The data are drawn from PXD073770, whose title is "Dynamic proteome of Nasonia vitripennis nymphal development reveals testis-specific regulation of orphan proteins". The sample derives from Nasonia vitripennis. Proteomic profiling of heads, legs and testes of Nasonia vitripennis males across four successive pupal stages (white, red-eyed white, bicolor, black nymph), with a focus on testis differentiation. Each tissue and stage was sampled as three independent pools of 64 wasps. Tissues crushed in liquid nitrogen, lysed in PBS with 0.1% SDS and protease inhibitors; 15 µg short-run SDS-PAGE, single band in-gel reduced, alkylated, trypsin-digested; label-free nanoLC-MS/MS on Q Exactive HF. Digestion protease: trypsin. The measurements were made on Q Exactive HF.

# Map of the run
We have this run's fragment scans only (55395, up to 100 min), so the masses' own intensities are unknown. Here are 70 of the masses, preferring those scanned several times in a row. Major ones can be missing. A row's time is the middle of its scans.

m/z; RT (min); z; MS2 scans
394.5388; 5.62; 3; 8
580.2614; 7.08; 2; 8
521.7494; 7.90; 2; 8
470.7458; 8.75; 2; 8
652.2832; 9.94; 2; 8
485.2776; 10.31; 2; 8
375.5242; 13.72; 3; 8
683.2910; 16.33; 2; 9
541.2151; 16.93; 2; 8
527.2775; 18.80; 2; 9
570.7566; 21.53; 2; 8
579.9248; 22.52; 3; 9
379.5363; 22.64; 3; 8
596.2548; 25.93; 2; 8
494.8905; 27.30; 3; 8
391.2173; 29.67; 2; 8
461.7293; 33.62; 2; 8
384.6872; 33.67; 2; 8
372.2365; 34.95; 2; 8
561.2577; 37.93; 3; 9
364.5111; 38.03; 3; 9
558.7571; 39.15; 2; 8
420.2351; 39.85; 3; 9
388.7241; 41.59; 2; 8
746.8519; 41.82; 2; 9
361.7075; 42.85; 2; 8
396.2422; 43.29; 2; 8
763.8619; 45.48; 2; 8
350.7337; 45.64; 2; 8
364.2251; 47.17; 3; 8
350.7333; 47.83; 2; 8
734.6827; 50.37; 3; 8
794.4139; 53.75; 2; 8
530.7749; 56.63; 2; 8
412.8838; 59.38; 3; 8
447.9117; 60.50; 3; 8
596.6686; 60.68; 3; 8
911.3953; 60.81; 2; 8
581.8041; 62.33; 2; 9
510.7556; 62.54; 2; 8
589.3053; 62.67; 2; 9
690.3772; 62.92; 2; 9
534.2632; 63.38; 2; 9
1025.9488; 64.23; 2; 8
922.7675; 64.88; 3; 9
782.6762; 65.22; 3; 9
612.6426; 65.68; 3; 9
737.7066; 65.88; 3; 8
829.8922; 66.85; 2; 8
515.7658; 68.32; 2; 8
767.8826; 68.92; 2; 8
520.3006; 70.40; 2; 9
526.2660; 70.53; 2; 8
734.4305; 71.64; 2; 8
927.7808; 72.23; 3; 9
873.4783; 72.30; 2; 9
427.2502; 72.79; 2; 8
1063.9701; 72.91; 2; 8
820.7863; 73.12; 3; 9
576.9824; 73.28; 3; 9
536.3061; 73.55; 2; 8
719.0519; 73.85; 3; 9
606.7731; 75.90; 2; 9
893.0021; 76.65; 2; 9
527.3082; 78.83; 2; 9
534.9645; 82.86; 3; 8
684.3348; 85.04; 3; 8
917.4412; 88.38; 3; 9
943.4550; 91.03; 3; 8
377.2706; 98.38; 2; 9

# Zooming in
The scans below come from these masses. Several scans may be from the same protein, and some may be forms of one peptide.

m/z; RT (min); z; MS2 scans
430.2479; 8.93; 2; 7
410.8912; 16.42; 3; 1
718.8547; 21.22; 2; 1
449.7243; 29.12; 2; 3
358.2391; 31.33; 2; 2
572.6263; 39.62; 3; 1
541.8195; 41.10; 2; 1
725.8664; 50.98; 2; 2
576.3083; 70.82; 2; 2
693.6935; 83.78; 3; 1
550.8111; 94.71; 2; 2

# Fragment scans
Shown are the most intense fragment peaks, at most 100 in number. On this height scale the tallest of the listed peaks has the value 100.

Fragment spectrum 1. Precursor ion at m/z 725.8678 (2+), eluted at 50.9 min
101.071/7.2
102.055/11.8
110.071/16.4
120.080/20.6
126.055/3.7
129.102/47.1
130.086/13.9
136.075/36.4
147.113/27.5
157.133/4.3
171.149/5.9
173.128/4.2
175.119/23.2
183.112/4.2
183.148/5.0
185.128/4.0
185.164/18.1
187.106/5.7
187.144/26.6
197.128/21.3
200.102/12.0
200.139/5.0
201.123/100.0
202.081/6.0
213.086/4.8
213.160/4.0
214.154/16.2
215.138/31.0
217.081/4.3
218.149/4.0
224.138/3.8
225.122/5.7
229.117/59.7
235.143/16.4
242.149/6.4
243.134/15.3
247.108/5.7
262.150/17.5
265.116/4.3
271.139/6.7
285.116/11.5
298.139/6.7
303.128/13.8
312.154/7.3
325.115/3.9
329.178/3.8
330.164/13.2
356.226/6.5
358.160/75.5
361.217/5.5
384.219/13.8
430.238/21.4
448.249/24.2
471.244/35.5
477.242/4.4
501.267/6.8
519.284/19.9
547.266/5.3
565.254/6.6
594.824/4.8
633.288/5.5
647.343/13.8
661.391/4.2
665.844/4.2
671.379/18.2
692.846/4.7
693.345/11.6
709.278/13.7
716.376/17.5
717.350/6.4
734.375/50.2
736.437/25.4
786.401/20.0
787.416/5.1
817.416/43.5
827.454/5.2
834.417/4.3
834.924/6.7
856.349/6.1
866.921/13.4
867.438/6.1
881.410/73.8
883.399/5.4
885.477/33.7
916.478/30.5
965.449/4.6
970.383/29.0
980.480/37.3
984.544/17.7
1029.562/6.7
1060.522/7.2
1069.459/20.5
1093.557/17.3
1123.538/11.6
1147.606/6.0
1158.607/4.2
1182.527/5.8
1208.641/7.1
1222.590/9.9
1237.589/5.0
Candidate peptides:
1. DIELVM(ox)SQASVSR | 99%
Source protein: NAC-A/B domain-containing protein (100114855, A0A7M7G9L8)
Ions assigned:
m/z 101.071: imm. Q
m/z 102.055: imm. E
m/z 175.119: y1
m/z 185.164: int(LV-CO)
m/z 187.106: int(SV)
m/z 200.102: int(QA)
m/z 201.123: a2
m/z 213.160: int(LV)
m/z 215.138: int(IE-CO)
m/z 225.122: int(IE-H2O)
m/z 229.117: b2
m/z 243.134: int(IE)
m/z 247.108: int(VM(ox))
m/z 262.150: y2
m/z 330.164: a3
m/z 358.160: b3
m/z 361.217: y3
m/z 430.238: y4-H2O
m/z 448.249: y4
m/z 471.244: b4
m/z 501.267: y5-H2O
m/z 519.284: y5
m/z 647.343: y6
m/z 716.376: y7-H2O
m/z 717.350: b6
m/z 734.375: y7
m/z 817.416: y8-CH4SO
m/z 881.410: y8
m/z 916.478: y9-CH4SO
m/z 980.480: y9
m/z 1029.562: y10-CH4SO
m/z 1093.557: y10
m/z 1158.607: y11-CH4SO
m/z 1222.590: y11

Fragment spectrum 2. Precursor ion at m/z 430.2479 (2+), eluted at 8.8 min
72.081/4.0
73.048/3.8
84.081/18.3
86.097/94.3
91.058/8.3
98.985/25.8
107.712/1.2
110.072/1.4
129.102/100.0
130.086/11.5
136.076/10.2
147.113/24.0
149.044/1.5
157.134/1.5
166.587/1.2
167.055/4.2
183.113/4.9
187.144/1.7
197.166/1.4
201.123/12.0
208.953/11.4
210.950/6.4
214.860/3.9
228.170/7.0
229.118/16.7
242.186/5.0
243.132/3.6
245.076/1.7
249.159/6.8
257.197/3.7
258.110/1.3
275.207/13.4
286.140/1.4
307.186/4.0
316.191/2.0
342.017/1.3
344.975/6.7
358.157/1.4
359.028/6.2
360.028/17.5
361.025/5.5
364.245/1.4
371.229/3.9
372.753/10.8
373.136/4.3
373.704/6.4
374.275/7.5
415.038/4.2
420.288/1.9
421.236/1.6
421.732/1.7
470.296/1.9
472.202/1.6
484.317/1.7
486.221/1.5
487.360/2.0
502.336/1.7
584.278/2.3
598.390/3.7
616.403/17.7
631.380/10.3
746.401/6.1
Candidate peptides:
1. LDEQVKK | 99%
Source protein: glutathione transferase (100115470, A0A7M7TEH3)
Ions assigned:
m/z 72.081: imm. V
m/z 84.081: imm. K-NH3
m/z 86.097: imm. L/I
m/z 129.102: y1-H2O
m/z 130.086: y1-NH3
m/z 147.113: y1
m/z 201.123: a2
m/z 229.118: b2
m/z 257.197: y2-H2O
m/z 275.207: y2
m/z 307.186: y5-H2O(2+)
m/z 316.191: y5(2+)
m/z 358.157: b3
m/z 373.136: int(DEQ)
m/z 373.704: y6(2+)
m/z 374.275: y3
m/z 421.236: precursor-H2O(2+)
m/z 421.732: precursor-NH3(2+)
m/z 472.202: int(DEQV)
m/z 486.221: b4
m/z 502.336: y4
m/z 631.380: y5
m/z 746.401: y6

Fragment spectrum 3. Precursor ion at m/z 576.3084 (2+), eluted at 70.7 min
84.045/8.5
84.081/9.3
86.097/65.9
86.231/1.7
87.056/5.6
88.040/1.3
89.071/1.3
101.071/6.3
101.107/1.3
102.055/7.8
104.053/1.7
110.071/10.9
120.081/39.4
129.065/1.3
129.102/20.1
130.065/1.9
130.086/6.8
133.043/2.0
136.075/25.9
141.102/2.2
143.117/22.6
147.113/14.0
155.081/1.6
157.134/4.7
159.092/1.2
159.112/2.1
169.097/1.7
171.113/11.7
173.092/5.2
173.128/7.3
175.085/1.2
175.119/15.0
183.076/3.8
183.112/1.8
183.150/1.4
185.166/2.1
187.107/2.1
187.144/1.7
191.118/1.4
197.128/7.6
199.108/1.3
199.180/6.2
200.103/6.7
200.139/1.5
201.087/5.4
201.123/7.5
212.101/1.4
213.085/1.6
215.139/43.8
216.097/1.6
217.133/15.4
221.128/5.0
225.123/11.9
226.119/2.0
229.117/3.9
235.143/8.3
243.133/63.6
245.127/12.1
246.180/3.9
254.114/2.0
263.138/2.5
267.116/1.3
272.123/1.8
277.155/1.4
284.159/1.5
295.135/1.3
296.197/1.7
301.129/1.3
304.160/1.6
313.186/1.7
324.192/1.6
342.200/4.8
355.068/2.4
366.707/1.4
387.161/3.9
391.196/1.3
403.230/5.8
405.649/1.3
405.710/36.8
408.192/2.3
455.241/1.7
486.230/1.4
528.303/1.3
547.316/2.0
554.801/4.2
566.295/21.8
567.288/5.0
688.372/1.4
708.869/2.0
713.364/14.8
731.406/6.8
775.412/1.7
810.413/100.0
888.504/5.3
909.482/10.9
Candidate peptides:
1. ELVPFYVER | 99%
Source protein: glutathione transferase (100115470, A0A7M7TEH3)
Ions assigned:
m/z 84.045: imm. E-H2O
m/z 86.097: imm. L/I
m/z 102.055: a1
m/z 120.081: imm. F
m/z 136.075: imm. Y
m/z 175.119: y1
m/z 197.128: int(VP)
m/z 201.123: int(VE-CO)
m/z 215.139: a2
m/z 217.133: int(PF-CO)
m/z 225.123: b2-H2O
m/z 229.117: int(VE)
m/z 235.143: int(YV-CO)
m/z 243.133: b2
m/z 245.127: int(PF)
m/z 263.138: int(YV)
m/z 304.160: y2
m/z 324.192: b3-H2O
m/z 342.200: b3
m/z 403.230: y3
m/z 405.710: y6(2+)
m/z 408.192: int(PFY)
m/z 455.241: y7(2+)
m/z 566.295: y4
m/z 713.364: y5
m/z 810.413: y6
m/z 909.482: y7

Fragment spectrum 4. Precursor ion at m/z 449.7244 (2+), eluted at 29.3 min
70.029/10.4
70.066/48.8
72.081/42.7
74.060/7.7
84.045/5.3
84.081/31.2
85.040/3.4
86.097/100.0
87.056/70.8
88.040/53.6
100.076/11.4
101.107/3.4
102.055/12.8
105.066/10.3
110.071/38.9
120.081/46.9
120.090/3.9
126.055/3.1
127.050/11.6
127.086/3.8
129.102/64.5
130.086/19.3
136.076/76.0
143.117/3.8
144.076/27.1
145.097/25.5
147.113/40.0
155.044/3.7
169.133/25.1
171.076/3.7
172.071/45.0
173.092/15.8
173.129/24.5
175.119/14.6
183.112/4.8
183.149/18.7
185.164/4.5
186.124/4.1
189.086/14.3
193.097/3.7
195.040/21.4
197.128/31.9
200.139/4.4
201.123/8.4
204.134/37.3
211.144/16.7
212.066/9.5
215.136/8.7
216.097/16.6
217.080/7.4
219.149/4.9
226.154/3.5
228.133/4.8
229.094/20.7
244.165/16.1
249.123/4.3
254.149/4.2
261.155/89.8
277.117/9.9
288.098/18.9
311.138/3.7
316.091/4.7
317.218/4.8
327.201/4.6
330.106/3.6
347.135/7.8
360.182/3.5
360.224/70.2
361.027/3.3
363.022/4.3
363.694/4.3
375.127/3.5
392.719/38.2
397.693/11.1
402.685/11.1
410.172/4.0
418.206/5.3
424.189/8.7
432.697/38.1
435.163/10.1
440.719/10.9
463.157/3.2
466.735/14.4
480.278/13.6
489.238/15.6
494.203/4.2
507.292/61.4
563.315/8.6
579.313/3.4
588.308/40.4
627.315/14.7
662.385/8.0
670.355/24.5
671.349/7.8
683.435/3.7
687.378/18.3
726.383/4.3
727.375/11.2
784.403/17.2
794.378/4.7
Candidate peptides:
1. NGGYFVGGK | 99%
Source protein: glutathione transferase (100115470, A0A7M7TEH3)
Ions assigned:
m/z 72.081: imm. V
m/z 84.081: imm. K-NH3
m/z 87.056: a1
m/z 101.107: imm. K
m/z 120.081: imm. F
m/z 129.102: y1-H2O
m/z 130.086: y1-NH3
m/z 136.076: imm. Y
m/z 144.076: a2
m/z 147.113: y1
m/z 155.044: b2-NH3
m/z 172.071: b2
m/z 186.124: y2-H2O
m/z 204.134: y2
m/z 212.066: b3-NH3
m/z 229.094: b3
m/z 254.149: y5(2+)
m/z 261.155: y3
m/z 360.224: y4
m/z 375.127: b4-NH3
m/z 440.719: precursor-H2O(2+)
m/z 507.292: y5
m/z 670.355: y6
m/z 727.375: y7
m/z 784.403: y8

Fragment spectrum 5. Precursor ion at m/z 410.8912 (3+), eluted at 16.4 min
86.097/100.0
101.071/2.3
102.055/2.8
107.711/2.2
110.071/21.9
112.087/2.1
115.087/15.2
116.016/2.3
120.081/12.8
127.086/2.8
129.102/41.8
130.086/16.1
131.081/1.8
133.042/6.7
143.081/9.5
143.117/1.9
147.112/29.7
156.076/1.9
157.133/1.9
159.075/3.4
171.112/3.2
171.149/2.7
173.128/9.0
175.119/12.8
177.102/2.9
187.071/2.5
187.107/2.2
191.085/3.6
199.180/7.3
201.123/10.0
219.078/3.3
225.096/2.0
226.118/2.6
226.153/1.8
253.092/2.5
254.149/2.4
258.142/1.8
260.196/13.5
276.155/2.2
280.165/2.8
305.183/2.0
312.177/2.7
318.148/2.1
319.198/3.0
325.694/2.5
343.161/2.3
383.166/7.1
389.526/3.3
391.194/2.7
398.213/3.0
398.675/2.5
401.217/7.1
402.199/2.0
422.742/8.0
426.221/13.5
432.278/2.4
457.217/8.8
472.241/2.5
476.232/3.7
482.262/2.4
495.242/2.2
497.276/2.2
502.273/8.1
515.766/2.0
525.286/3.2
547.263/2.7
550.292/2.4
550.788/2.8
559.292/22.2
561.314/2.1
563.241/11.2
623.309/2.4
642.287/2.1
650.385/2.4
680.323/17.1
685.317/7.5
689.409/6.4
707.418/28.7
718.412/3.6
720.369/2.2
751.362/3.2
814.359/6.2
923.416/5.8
Candidate peptides:
1. ISADHPLVGGHK | 99%
Source protein: Coronin (100121211, A0A7M7QSN5)
Ions assigned:
m/z 86.097: imm. L/I
m/z 110.071: imm. H
m/z 129.102: y1-H2O
m/z 130.086: y1-NH3
m/z 131.081: int(SA-CO)
m/z 147.112: y1
m/z 159.075: int(SA)
m/z 173.128: a2
m/z 187.071: int(AD)
m/z 201.123: b2
m/z 225.096: int(DH-CO)
m/z 253.092: int(DH)
m/z 254.149: b3-H2O
m/z 398.213: y4
m/z 422.742: y8(2+)
m/z 497.276: y5
m/z 559.292: y11(2+)
m/z 561.314: int(PLVGGH)
m/z 707.418: y7
Probably mixed in: M(ox)AVVEC(cam)VNHR, 3+, precursor 410.86. Ions: y1 175.119, b2 219.078, y2 312.177, b3 318.148, y3 426.221, y4 525.286, y5 685.317, y6 814.359

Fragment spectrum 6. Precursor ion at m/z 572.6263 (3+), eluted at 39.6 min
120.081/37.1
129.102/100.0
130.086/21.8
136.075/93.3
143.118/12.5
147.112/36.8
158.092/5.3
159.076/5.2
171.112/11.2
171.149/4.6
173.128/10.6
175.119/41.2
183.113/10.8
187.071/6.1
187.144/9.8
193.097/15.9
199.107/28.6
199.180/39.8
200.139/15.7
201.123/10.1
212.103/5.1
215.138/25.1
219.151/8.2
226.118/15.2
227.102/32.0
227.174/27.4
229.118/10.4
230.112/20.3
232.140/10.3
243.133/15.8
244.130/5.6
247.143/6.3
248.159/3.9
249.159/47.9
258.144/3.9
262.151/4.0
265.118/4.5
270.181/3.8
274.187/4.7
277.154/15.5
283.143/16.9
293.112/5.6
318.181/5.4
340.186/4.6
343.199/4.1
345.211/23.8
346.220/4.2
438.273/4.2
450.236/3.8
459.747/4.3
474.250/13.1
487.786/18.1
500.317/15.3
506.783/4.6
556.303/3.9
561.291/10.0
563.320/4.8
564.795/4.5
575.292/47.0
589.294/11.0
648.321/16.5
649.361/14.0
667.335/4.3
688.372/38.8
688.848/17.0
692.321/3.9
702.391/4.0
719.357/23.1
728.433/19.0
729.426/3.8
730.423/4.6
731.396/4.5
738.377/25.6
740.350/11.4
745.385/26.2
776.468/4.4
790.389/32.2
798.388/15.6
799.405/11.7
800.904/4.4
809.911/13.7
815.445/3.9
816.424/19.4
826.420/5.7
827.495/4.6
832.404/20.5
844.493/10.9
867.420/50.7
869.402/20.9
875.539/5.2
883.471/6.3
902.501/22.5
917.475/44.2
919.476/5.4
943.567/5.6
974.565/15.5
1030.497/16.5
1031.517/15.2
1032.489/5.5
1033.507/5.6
Candidate peptides:
1. PELTELDKAASSEPTK | 99%
Source protein: NAC-A/B domain-containing protein (100114855, A0A7M7G9L8)
Ions assigned:
m/z 129.102: y1-H2O
m/z 130.086: y1-NH3
m/z 147.112: y1
m/z 199.107: a2
m/z 212.103: int(AAS-H2O)
m/z 227.102: b2
m/z 229.118: y4-NH3(2+)
m/z 230.112: int(AAS)
m/z 248.159: y2
m/z 340.186: b3
m/z 345.211: y3
m/z 459.747: y9(2+)
m/z 474.250: y4
m/z 561.291: y5
m/z 564.795: y11-H2O(2+)
m/z 648.321: y6
m/z 688.848: y13(2+)
m/z 719.357: y7
m/z 745.385: y14(2+)
m/z 790.389: y8
m/z 798.388: b7
m/z 800.904: y15-H2O(2+)
m/z 809.911: y15(2+)
m/z 1033.507: y10

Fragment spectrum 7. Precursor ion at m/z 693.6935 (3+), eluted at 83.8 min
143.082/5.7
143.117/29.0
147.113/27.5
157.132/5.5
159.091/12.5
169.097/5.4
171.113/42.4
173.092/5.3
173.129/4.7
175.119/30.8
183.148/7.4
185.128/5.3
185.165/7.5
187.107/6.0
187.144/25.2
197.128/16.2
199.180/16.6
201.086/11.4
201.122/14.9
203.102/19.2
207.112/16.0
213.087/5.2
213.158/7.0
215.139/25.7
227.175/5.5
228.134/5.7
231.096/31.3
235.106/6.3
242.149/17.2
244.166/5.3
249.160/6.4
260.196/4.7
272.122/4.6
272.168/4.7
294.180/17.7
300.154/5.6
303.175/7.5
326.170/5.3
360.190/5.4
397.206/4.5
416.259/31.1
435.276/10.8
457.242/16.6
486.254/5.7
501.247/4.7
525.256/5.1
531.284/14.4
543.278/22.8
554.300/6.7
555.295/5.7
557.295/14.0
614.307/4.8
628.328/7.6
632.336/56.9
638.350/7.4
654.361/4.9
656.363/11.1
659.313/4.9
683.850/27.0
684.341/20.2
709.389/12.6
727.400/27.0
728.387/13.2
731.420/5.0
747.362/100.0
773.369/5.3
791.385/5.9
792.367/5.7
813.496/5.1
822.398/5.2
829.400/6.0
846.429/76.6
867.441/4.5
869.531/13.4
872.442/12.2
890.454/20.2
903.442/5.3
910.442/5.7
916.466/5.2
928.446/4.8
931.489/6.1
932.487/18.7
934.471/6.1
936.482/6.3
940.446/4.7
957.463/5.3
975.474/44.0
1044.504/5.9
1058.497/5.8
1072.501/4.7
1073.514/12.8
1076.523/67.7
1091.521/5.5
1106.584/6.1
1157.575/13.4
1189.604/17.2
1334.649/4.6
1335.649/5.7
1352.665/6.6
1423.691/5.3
Candidate peptides:
1. VAAAETLAYLTEVDTDLQR | 99%
Source protein: Armadillo repeat-containing protein 8 (A0A7M7G7V4)
Ions assigned:
m/z 143.082: int(AA)
m/z 143.117: a2
m/z 157.132: int(LA-CO)
m/z 171.113: b2
m/z 173.092: int(AE-CO)
m/z 175.119: y1
m/z 185.128: int(LA)
m/z 187.144: int(TL-CO)
m/z 197.128: int(TL-H2O)
m/z 201.086: int(AE)
m/z 203.102: int(ET-CO)
m/z 207.112: int(AY-CO)
m/z 213.087: int(ET-H2O)
m/z 215.139: int(TL)
m/z 231.096: int(ET)
m/z 235.106: int(AY)
m/z 242.149: b3
m/z 272.122: int(AAE)
m/z 303.175: y2
m/z 416.259: y3
m/z 531.284: y4
m/z 543.278: b6
m/z 632.336: y5
m/z 638.350: b7-H2O
m/z 656.363: b7
m/z 709.389: b8-H2O
m/z 727.400: b8
m/z 747.362: y6
m/z 829.400: y7-NH3
m/z 846.429: y7
m/z 872.442: b9-H2O
m/z 890.454: b9
m/z 957.463: y8-H2O
m/z 975.474: y8
m/z 1058.497: y9-H2O
m/z 1076.523: y9
m/z 1189.604: y10
m/z 1334.649: y11-H2O
m/z 1335.649: y11-NH3
m/z 1352.665: y11
m/z 1423.691: y12

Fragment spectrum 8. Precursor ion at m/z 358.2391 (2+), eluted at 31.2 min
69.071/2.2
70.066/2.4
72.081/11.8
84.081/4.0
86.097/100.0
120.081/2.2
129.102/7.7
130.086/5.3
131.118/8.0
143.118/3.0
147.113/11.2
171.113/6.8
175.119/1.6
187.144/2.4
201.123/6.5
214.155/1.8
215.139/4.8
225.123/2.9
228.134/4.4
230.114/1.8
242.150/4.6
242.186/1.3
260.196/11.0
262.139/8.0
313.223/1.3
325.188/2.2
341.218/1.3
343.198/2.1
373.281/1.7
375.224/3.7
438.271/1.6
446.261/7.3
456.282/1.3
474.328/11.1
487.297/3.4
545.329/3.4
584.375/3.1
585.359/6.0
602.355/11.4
Candidate peptides:
1. TLAGILK | 35%
2. AAISLIK | 10%
3. TALGLLK | 5%
4. none of these | 50%
Source protein: THAP-type domain-containing protein (A0A7M7LNS9), if the peptide is right
Ions assigned, taking the likeliest candidate:
m/z 84.081: imm. K-NH3
m/z 86.097: imm. L/I
m/z 129.102: y1-H2O
m/z 130.086: y1-NH3
m/z 147.113: y1
m/z 187.144: a2
m/z 215.139: b2
m/z 242.150: int(LAG)
m/z 242.186: y2-H2O
m/z 260.196: y2
m/z 325.188: b4-H2O
m/z 343.198: b4
m/z 373.281: y3
m/z 438.271: b5-H2O
m/z 456.282: b5
Probably mixed in: LGVAIDK, 2+, precursor 358.22. Ions: b2 171.113, y2 262.139, b4 341.218, y3 375.224, y4 446.261, y5 545.329

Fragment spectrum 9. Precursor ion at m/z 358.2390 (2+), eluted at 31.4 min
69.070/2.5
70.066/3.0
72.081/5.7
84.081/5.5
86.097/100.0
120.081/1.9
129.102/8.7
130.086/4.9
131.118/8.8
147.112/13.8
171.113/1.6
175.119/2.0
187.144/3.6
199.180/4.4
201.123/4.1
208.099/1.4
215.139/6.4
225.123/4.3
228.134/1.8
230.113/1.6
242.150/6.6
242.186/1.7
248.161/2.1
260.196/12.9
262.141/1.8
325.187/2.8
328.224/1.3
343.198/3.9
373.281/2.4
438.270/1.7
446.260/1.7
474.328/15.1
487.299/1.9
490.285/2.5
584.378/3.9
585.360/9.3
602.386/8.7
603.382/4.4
Candidate peptides:
1. TLAGILK | 40%
2. AAISLIK | 10%
3. TALGLLK | 5%
4. none of these | 45%
Source protein: THAP-type domain-containing protein (A0A7M7LNS9), if the peptide is right
Ions assigned, taking the likeliest candidate:
m/z 84.081: imm. K-NH3
m/z 86.097: imm. L/I
m/z 129.102: y1-H2O
m/z 130.086: y1-NH3
m/z 147.112: y1
m/z 171.113: int(GI)
m/z 187.144: a2
m/z 215.139: b2
m/z 242.150: int(LAG)
m/z 242.186: y2-H2O
m/z 260.196: y2
m/z 325.187: b4-H2O
m/z 343.198: b4
m/z 373.281: y3
m/z 438.270: b5-H2O

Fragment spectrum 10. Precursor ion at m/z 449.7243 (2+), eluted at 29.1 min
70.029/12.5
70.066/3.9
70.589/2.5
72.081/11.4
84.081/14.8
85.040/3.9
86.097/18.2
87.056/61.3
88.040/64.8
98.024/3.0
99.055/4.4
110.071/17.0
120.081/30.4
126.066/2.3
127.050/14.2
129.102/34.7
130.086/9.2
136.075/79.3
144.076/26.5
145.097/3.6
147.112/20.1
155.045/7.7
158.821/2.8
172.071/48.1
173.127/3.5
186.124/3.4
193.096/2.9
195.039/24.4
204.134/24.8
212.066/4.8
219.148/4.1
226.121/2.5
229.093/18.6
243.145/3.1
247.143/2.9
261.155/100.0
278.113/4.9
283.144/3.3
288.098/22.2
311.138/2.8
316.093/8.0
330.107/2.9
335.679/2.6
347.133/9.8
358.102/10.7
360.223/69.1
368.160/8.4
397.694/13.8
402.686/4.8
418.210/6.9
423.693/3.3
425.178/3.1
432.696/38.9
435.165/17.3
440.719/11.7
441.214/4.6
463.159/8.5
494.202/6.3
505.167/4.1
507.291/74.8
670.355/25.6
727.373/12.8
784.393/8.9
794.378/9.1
Same precursor as scan 4 and at about the same time. The peaks in common include scan 4's y1, y2, y3, y4, y5, y6, y7 and y8.
Candidate peptides:
1. NGGYFVGGK | 99%
Source protein: glutathione transferase (100115470, A0A7M7TEH3)
Ions assigned:
m/z 72.081: imm. V
m/z 84.081: imm. K-NH3
m/z 87.056: a1
m/z 120.081: imm. F
m/z 129.102: y1-H2O
m/z 130.086: y1-NH3
m/z 136.075: imm. Y
m/z 144.076: a2
m/z 147.112: y1
m/z 155.045: b2-NH3
m/z 172.071: b2
m/z 186.124: y2-H2O
m/z 204.134: y2
m/z 212.066: b3-NH3
m/z 219.148: int(FV-CO)
m/z 229.093: b3
m/z 243.145: y3-H2O
m/z 247.143: int(FV)
m/z 261.155: y3
m/z 278.113: int(GGY)
m/z 283.144: int(YF-CO)
m/z 311.138: int(YF)
m/z 335.679: y6(2+)
m/z 360.223: y4
m/z 368.160: int(GYF)
m/z 425.178: int(GGYF)
m/z 440.719: precursor-H2O(2+)
m/z 441.214: precursor-NH3(2+)
m/z 507.291: y5
m/z 670.355: y6
m/z 727.373: y7
m/z 784.393: y8

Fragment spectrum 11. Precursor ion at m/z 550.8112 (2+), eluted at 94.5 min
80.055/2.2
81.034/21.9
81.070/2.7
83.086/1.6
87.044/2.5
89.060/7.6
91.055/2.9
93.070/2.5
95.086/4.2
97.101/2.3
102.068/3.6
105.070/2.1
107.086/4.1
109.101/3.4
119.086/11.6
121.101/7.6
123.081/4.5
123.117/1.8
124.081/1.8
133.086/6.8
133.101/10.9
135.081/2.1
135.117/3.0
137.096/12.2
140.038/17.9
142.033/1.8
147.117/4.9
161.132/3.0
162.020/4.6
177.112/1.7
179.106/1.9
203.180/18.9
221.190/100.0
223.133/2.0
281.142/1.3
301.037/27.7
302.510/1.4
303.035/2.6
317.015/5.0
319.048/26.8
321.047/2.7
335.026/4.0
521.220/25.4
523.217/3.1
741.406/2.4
Candidate peptides: no reliable match

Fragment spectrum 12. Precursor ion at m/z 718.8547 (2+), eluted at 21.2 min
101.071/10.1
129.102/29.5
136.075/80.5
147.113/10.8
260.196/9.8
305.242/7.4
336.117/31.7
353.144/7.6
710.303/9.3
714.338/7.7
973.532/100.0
Candidate peptides:
1. DGYQPTASKNDLK | 90%
Source protein: Coronin (100121211, A0A7M7QSN5)
Ions assigned:
m/z 101.071: imm. Q
m/z 129.102: y1-H2O
m/z 136.075: imm. Y
m/z 147.113: y1
m/z 260.196: y2
m/z 336.117: b3
m/z 973.532: y9

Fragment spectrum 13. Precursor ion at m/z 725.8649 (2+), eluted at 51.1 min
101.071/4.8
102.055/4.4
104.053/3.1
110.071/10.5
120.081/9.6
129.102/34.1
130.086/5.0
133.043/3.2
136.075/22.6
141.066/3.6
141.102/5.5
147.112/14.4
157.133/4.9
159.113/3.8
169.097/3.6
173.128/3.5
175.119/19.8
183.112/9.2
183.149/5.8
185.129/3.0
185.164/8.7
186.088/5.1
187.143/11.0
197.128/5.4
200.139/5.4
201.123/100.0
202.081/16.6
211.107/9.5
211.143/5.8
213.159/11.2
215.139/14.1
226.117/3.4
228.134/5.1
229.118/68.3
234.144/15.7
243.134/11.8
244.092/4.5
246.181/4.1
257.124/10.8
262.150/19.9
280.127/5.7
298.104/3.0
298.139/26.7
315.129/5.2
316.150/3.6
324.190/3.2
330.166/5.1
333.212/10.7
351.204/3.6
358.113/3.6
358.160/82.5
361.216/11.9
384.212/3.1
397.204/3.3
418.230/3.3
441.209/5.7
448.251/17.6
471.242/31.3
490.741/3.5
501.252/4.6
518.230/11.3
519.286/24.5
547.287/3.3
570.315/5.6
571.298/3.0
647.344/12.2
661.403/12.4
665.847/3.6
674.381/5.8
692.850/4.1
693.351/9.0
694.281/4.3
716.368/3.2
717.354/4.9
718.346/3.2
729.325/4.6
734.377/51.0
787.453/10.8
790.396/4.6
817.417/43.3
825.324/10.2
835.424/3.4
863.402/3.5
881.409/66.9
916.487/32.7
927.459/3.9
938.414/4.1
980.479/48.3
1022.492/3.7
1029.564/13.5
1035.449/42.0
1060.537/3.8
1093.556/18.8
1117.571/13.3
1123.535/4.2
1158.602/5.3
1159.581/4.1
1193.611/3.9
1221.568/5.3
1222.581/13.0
Same precursor as scan 1 and at about the same time. The peaks in common include scan 1's y3, y4, y5, y6, y7, y8, y9 and y10.
Candidate peptides:
1. DIELVM(ox)SQASVSR | 99%
Source protein: NAC-A/B domain-containing protein (100114855, A0A7M7G9L8)
Ions assigned:
m/z 101.071: imm. Q
m/z 102.055: imm. E
m/z 104.053: imm. M
m/z 175.119: y1
m/z 185.164: int(LV-CO)
m/z 201.123: a2
m/z 211.107: b2-H2O
m/z 213.159: int(LV)
m/z 215.139: int(IE-CO)
m/z 229.118: b2
m/z 243.134: int(IE)
m/z 262.150: y2
m/z 330.166: a3
m/z 358.160: b3
m/z 361.216: y3
m/z 441.209: y8(2+)
m/z 448.251: y4
m/z 471.242: b4
m/z 490.741: y9(2+)
m/z 519.286: y5
m/z 547.287: y10(2+)
m/z 570.315: b5
m/z 647.344: y6
m/z 716.368: y7-H2O
m/z 717.354: b6
m/z 734.377: y7
m/z 817.417: y8-CH4SO
m/z 863.402: y8-H2O
m/z 881.409: y8
m/z 916.487: y9-CH4SO
m/z 980.479: y9
m/z 1029.564: y10-CH4SO
m/z 1093.556: y10
m/z 1158.602: y11-CH4SO

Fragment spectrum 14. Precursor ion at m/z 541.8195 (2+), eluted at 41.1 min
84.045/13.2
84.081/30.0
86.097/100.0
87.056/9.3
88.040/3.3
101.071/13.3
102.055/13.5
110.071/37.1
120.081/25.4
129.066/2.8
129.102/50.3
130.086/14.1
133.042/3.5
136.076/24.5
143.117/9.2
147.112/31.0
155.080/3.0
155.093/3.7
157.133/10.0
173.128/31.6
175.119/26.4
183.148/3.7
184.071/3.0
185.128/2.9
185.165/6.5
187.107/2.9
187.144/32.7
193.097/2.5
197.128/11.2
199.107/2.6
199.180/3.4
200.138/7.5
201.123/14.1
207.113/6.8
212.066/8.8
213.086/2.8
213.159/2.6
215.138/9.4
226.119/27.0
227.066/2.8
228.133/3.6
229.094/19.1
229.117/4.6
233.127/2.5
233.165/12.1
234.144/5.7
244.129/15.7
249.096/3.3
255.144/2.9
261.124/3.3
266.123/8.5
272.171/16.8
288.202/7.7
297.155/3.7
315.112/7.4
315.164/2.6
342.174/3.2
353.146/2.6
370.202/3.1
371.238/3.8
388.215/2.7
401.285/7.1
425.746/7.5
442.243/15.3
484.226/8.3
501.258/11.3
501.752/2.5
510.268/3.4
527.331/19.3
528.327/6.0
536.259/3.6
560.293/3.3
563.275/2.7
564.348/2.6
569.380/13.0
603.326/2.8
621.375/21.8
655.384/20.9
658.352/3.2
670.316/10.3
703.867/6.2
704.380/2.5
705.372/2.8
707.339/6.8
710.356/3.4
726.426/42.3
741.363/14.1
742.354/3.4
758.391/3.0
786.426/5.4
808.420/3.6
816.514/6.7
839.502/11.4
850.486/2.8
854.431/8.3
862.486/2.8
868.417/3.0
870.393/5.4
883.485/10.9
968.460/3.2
Candidate peptides:
1. GSVIAQGVVPR | 99%
Source protein: Armadillo repeat-containing protein 8 (A0A7M7G7V4)
Ions assigned:
m/z 84.045: imm. Q-NH3
m/z 86.097: imm. L/I
m/z 101.071: imm. Q
m/z 175.119: y1
m/z 226.119: b3-H2O
m/z 244.129: b3
m/z 255.144: y2-NH3
m/z 272.171: y2
m/z 371.238: y3
m/z 527.331: y5
m/z 655.384: y6
m/z 726.426: y7
m/z 839.502: y8

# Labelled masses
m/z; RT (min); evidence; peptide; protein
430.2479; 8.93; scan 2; LDEQVKK; glutathione transferase (A0A7M7TEH3)
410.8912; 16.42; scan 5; ISADHPLVGGHK; Coronin (A0A7M7QSN5)
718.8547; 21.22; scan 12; DGYQPTASKNDLK; Coronin (A0A7M7QSN5)
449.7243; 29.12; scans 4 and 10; NGGYFVGGK; glutathione transferase (A0A7M7TEH3)
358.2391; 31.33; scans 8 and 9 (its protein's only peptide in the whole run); TLAGILK (only a guess); THAP-type domain-containing protein (A0A7M7LNS9), if the peptide is right (rests on one peptide)
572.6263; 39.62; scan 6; PELTELDKAASSEPTK; NAC-A/B domain-containing protein (A0A7M7G9L8)
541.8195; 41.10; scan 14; GSVIAQGVVPR; Armadillo repeat-containing protein 8 (A0A7M7G7V4)
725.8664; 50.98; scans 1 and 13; DIELVM(ox)SQASVSR; NAC-A/B domain-containing protein (A0A7M7G9L8)
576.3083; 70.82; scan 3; ELVPFYVER; glutathione transferase (A0A7M7TEH3)
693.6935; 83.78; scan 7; VAAAETLAYLTEVDTDLQR; Armadillo repeat-containing protein 8 (A0A7M7G7V4)
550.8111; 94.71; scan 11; no label; -

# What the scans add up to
- Scans 1, 6 and 13: 2 peptides of NAC-A/B domain-containing protein (100114855, A0A7M7G9L8). These scans cover residues 2-17 and 176-188 of its 211 residues.
- Scans 2, 3, 4 and 10: 3 peptides of glutathione transferase (100115470, A0A7M7TEH3). These scans cover residues 123-147 of its 202 residues.
- Scans 5 and 12: 2 peptides of Coronin (100121211, A0A7M7QSN5). These scans cover residues 70-81 and 392-404 of its 494 residues.
- Scans 7 and 14: 2 peptides of Armadillo repeat-containing protein 8 (A0A7M7G7V4). These scans cover residues 48-58 and 309-327 of its 687 residues.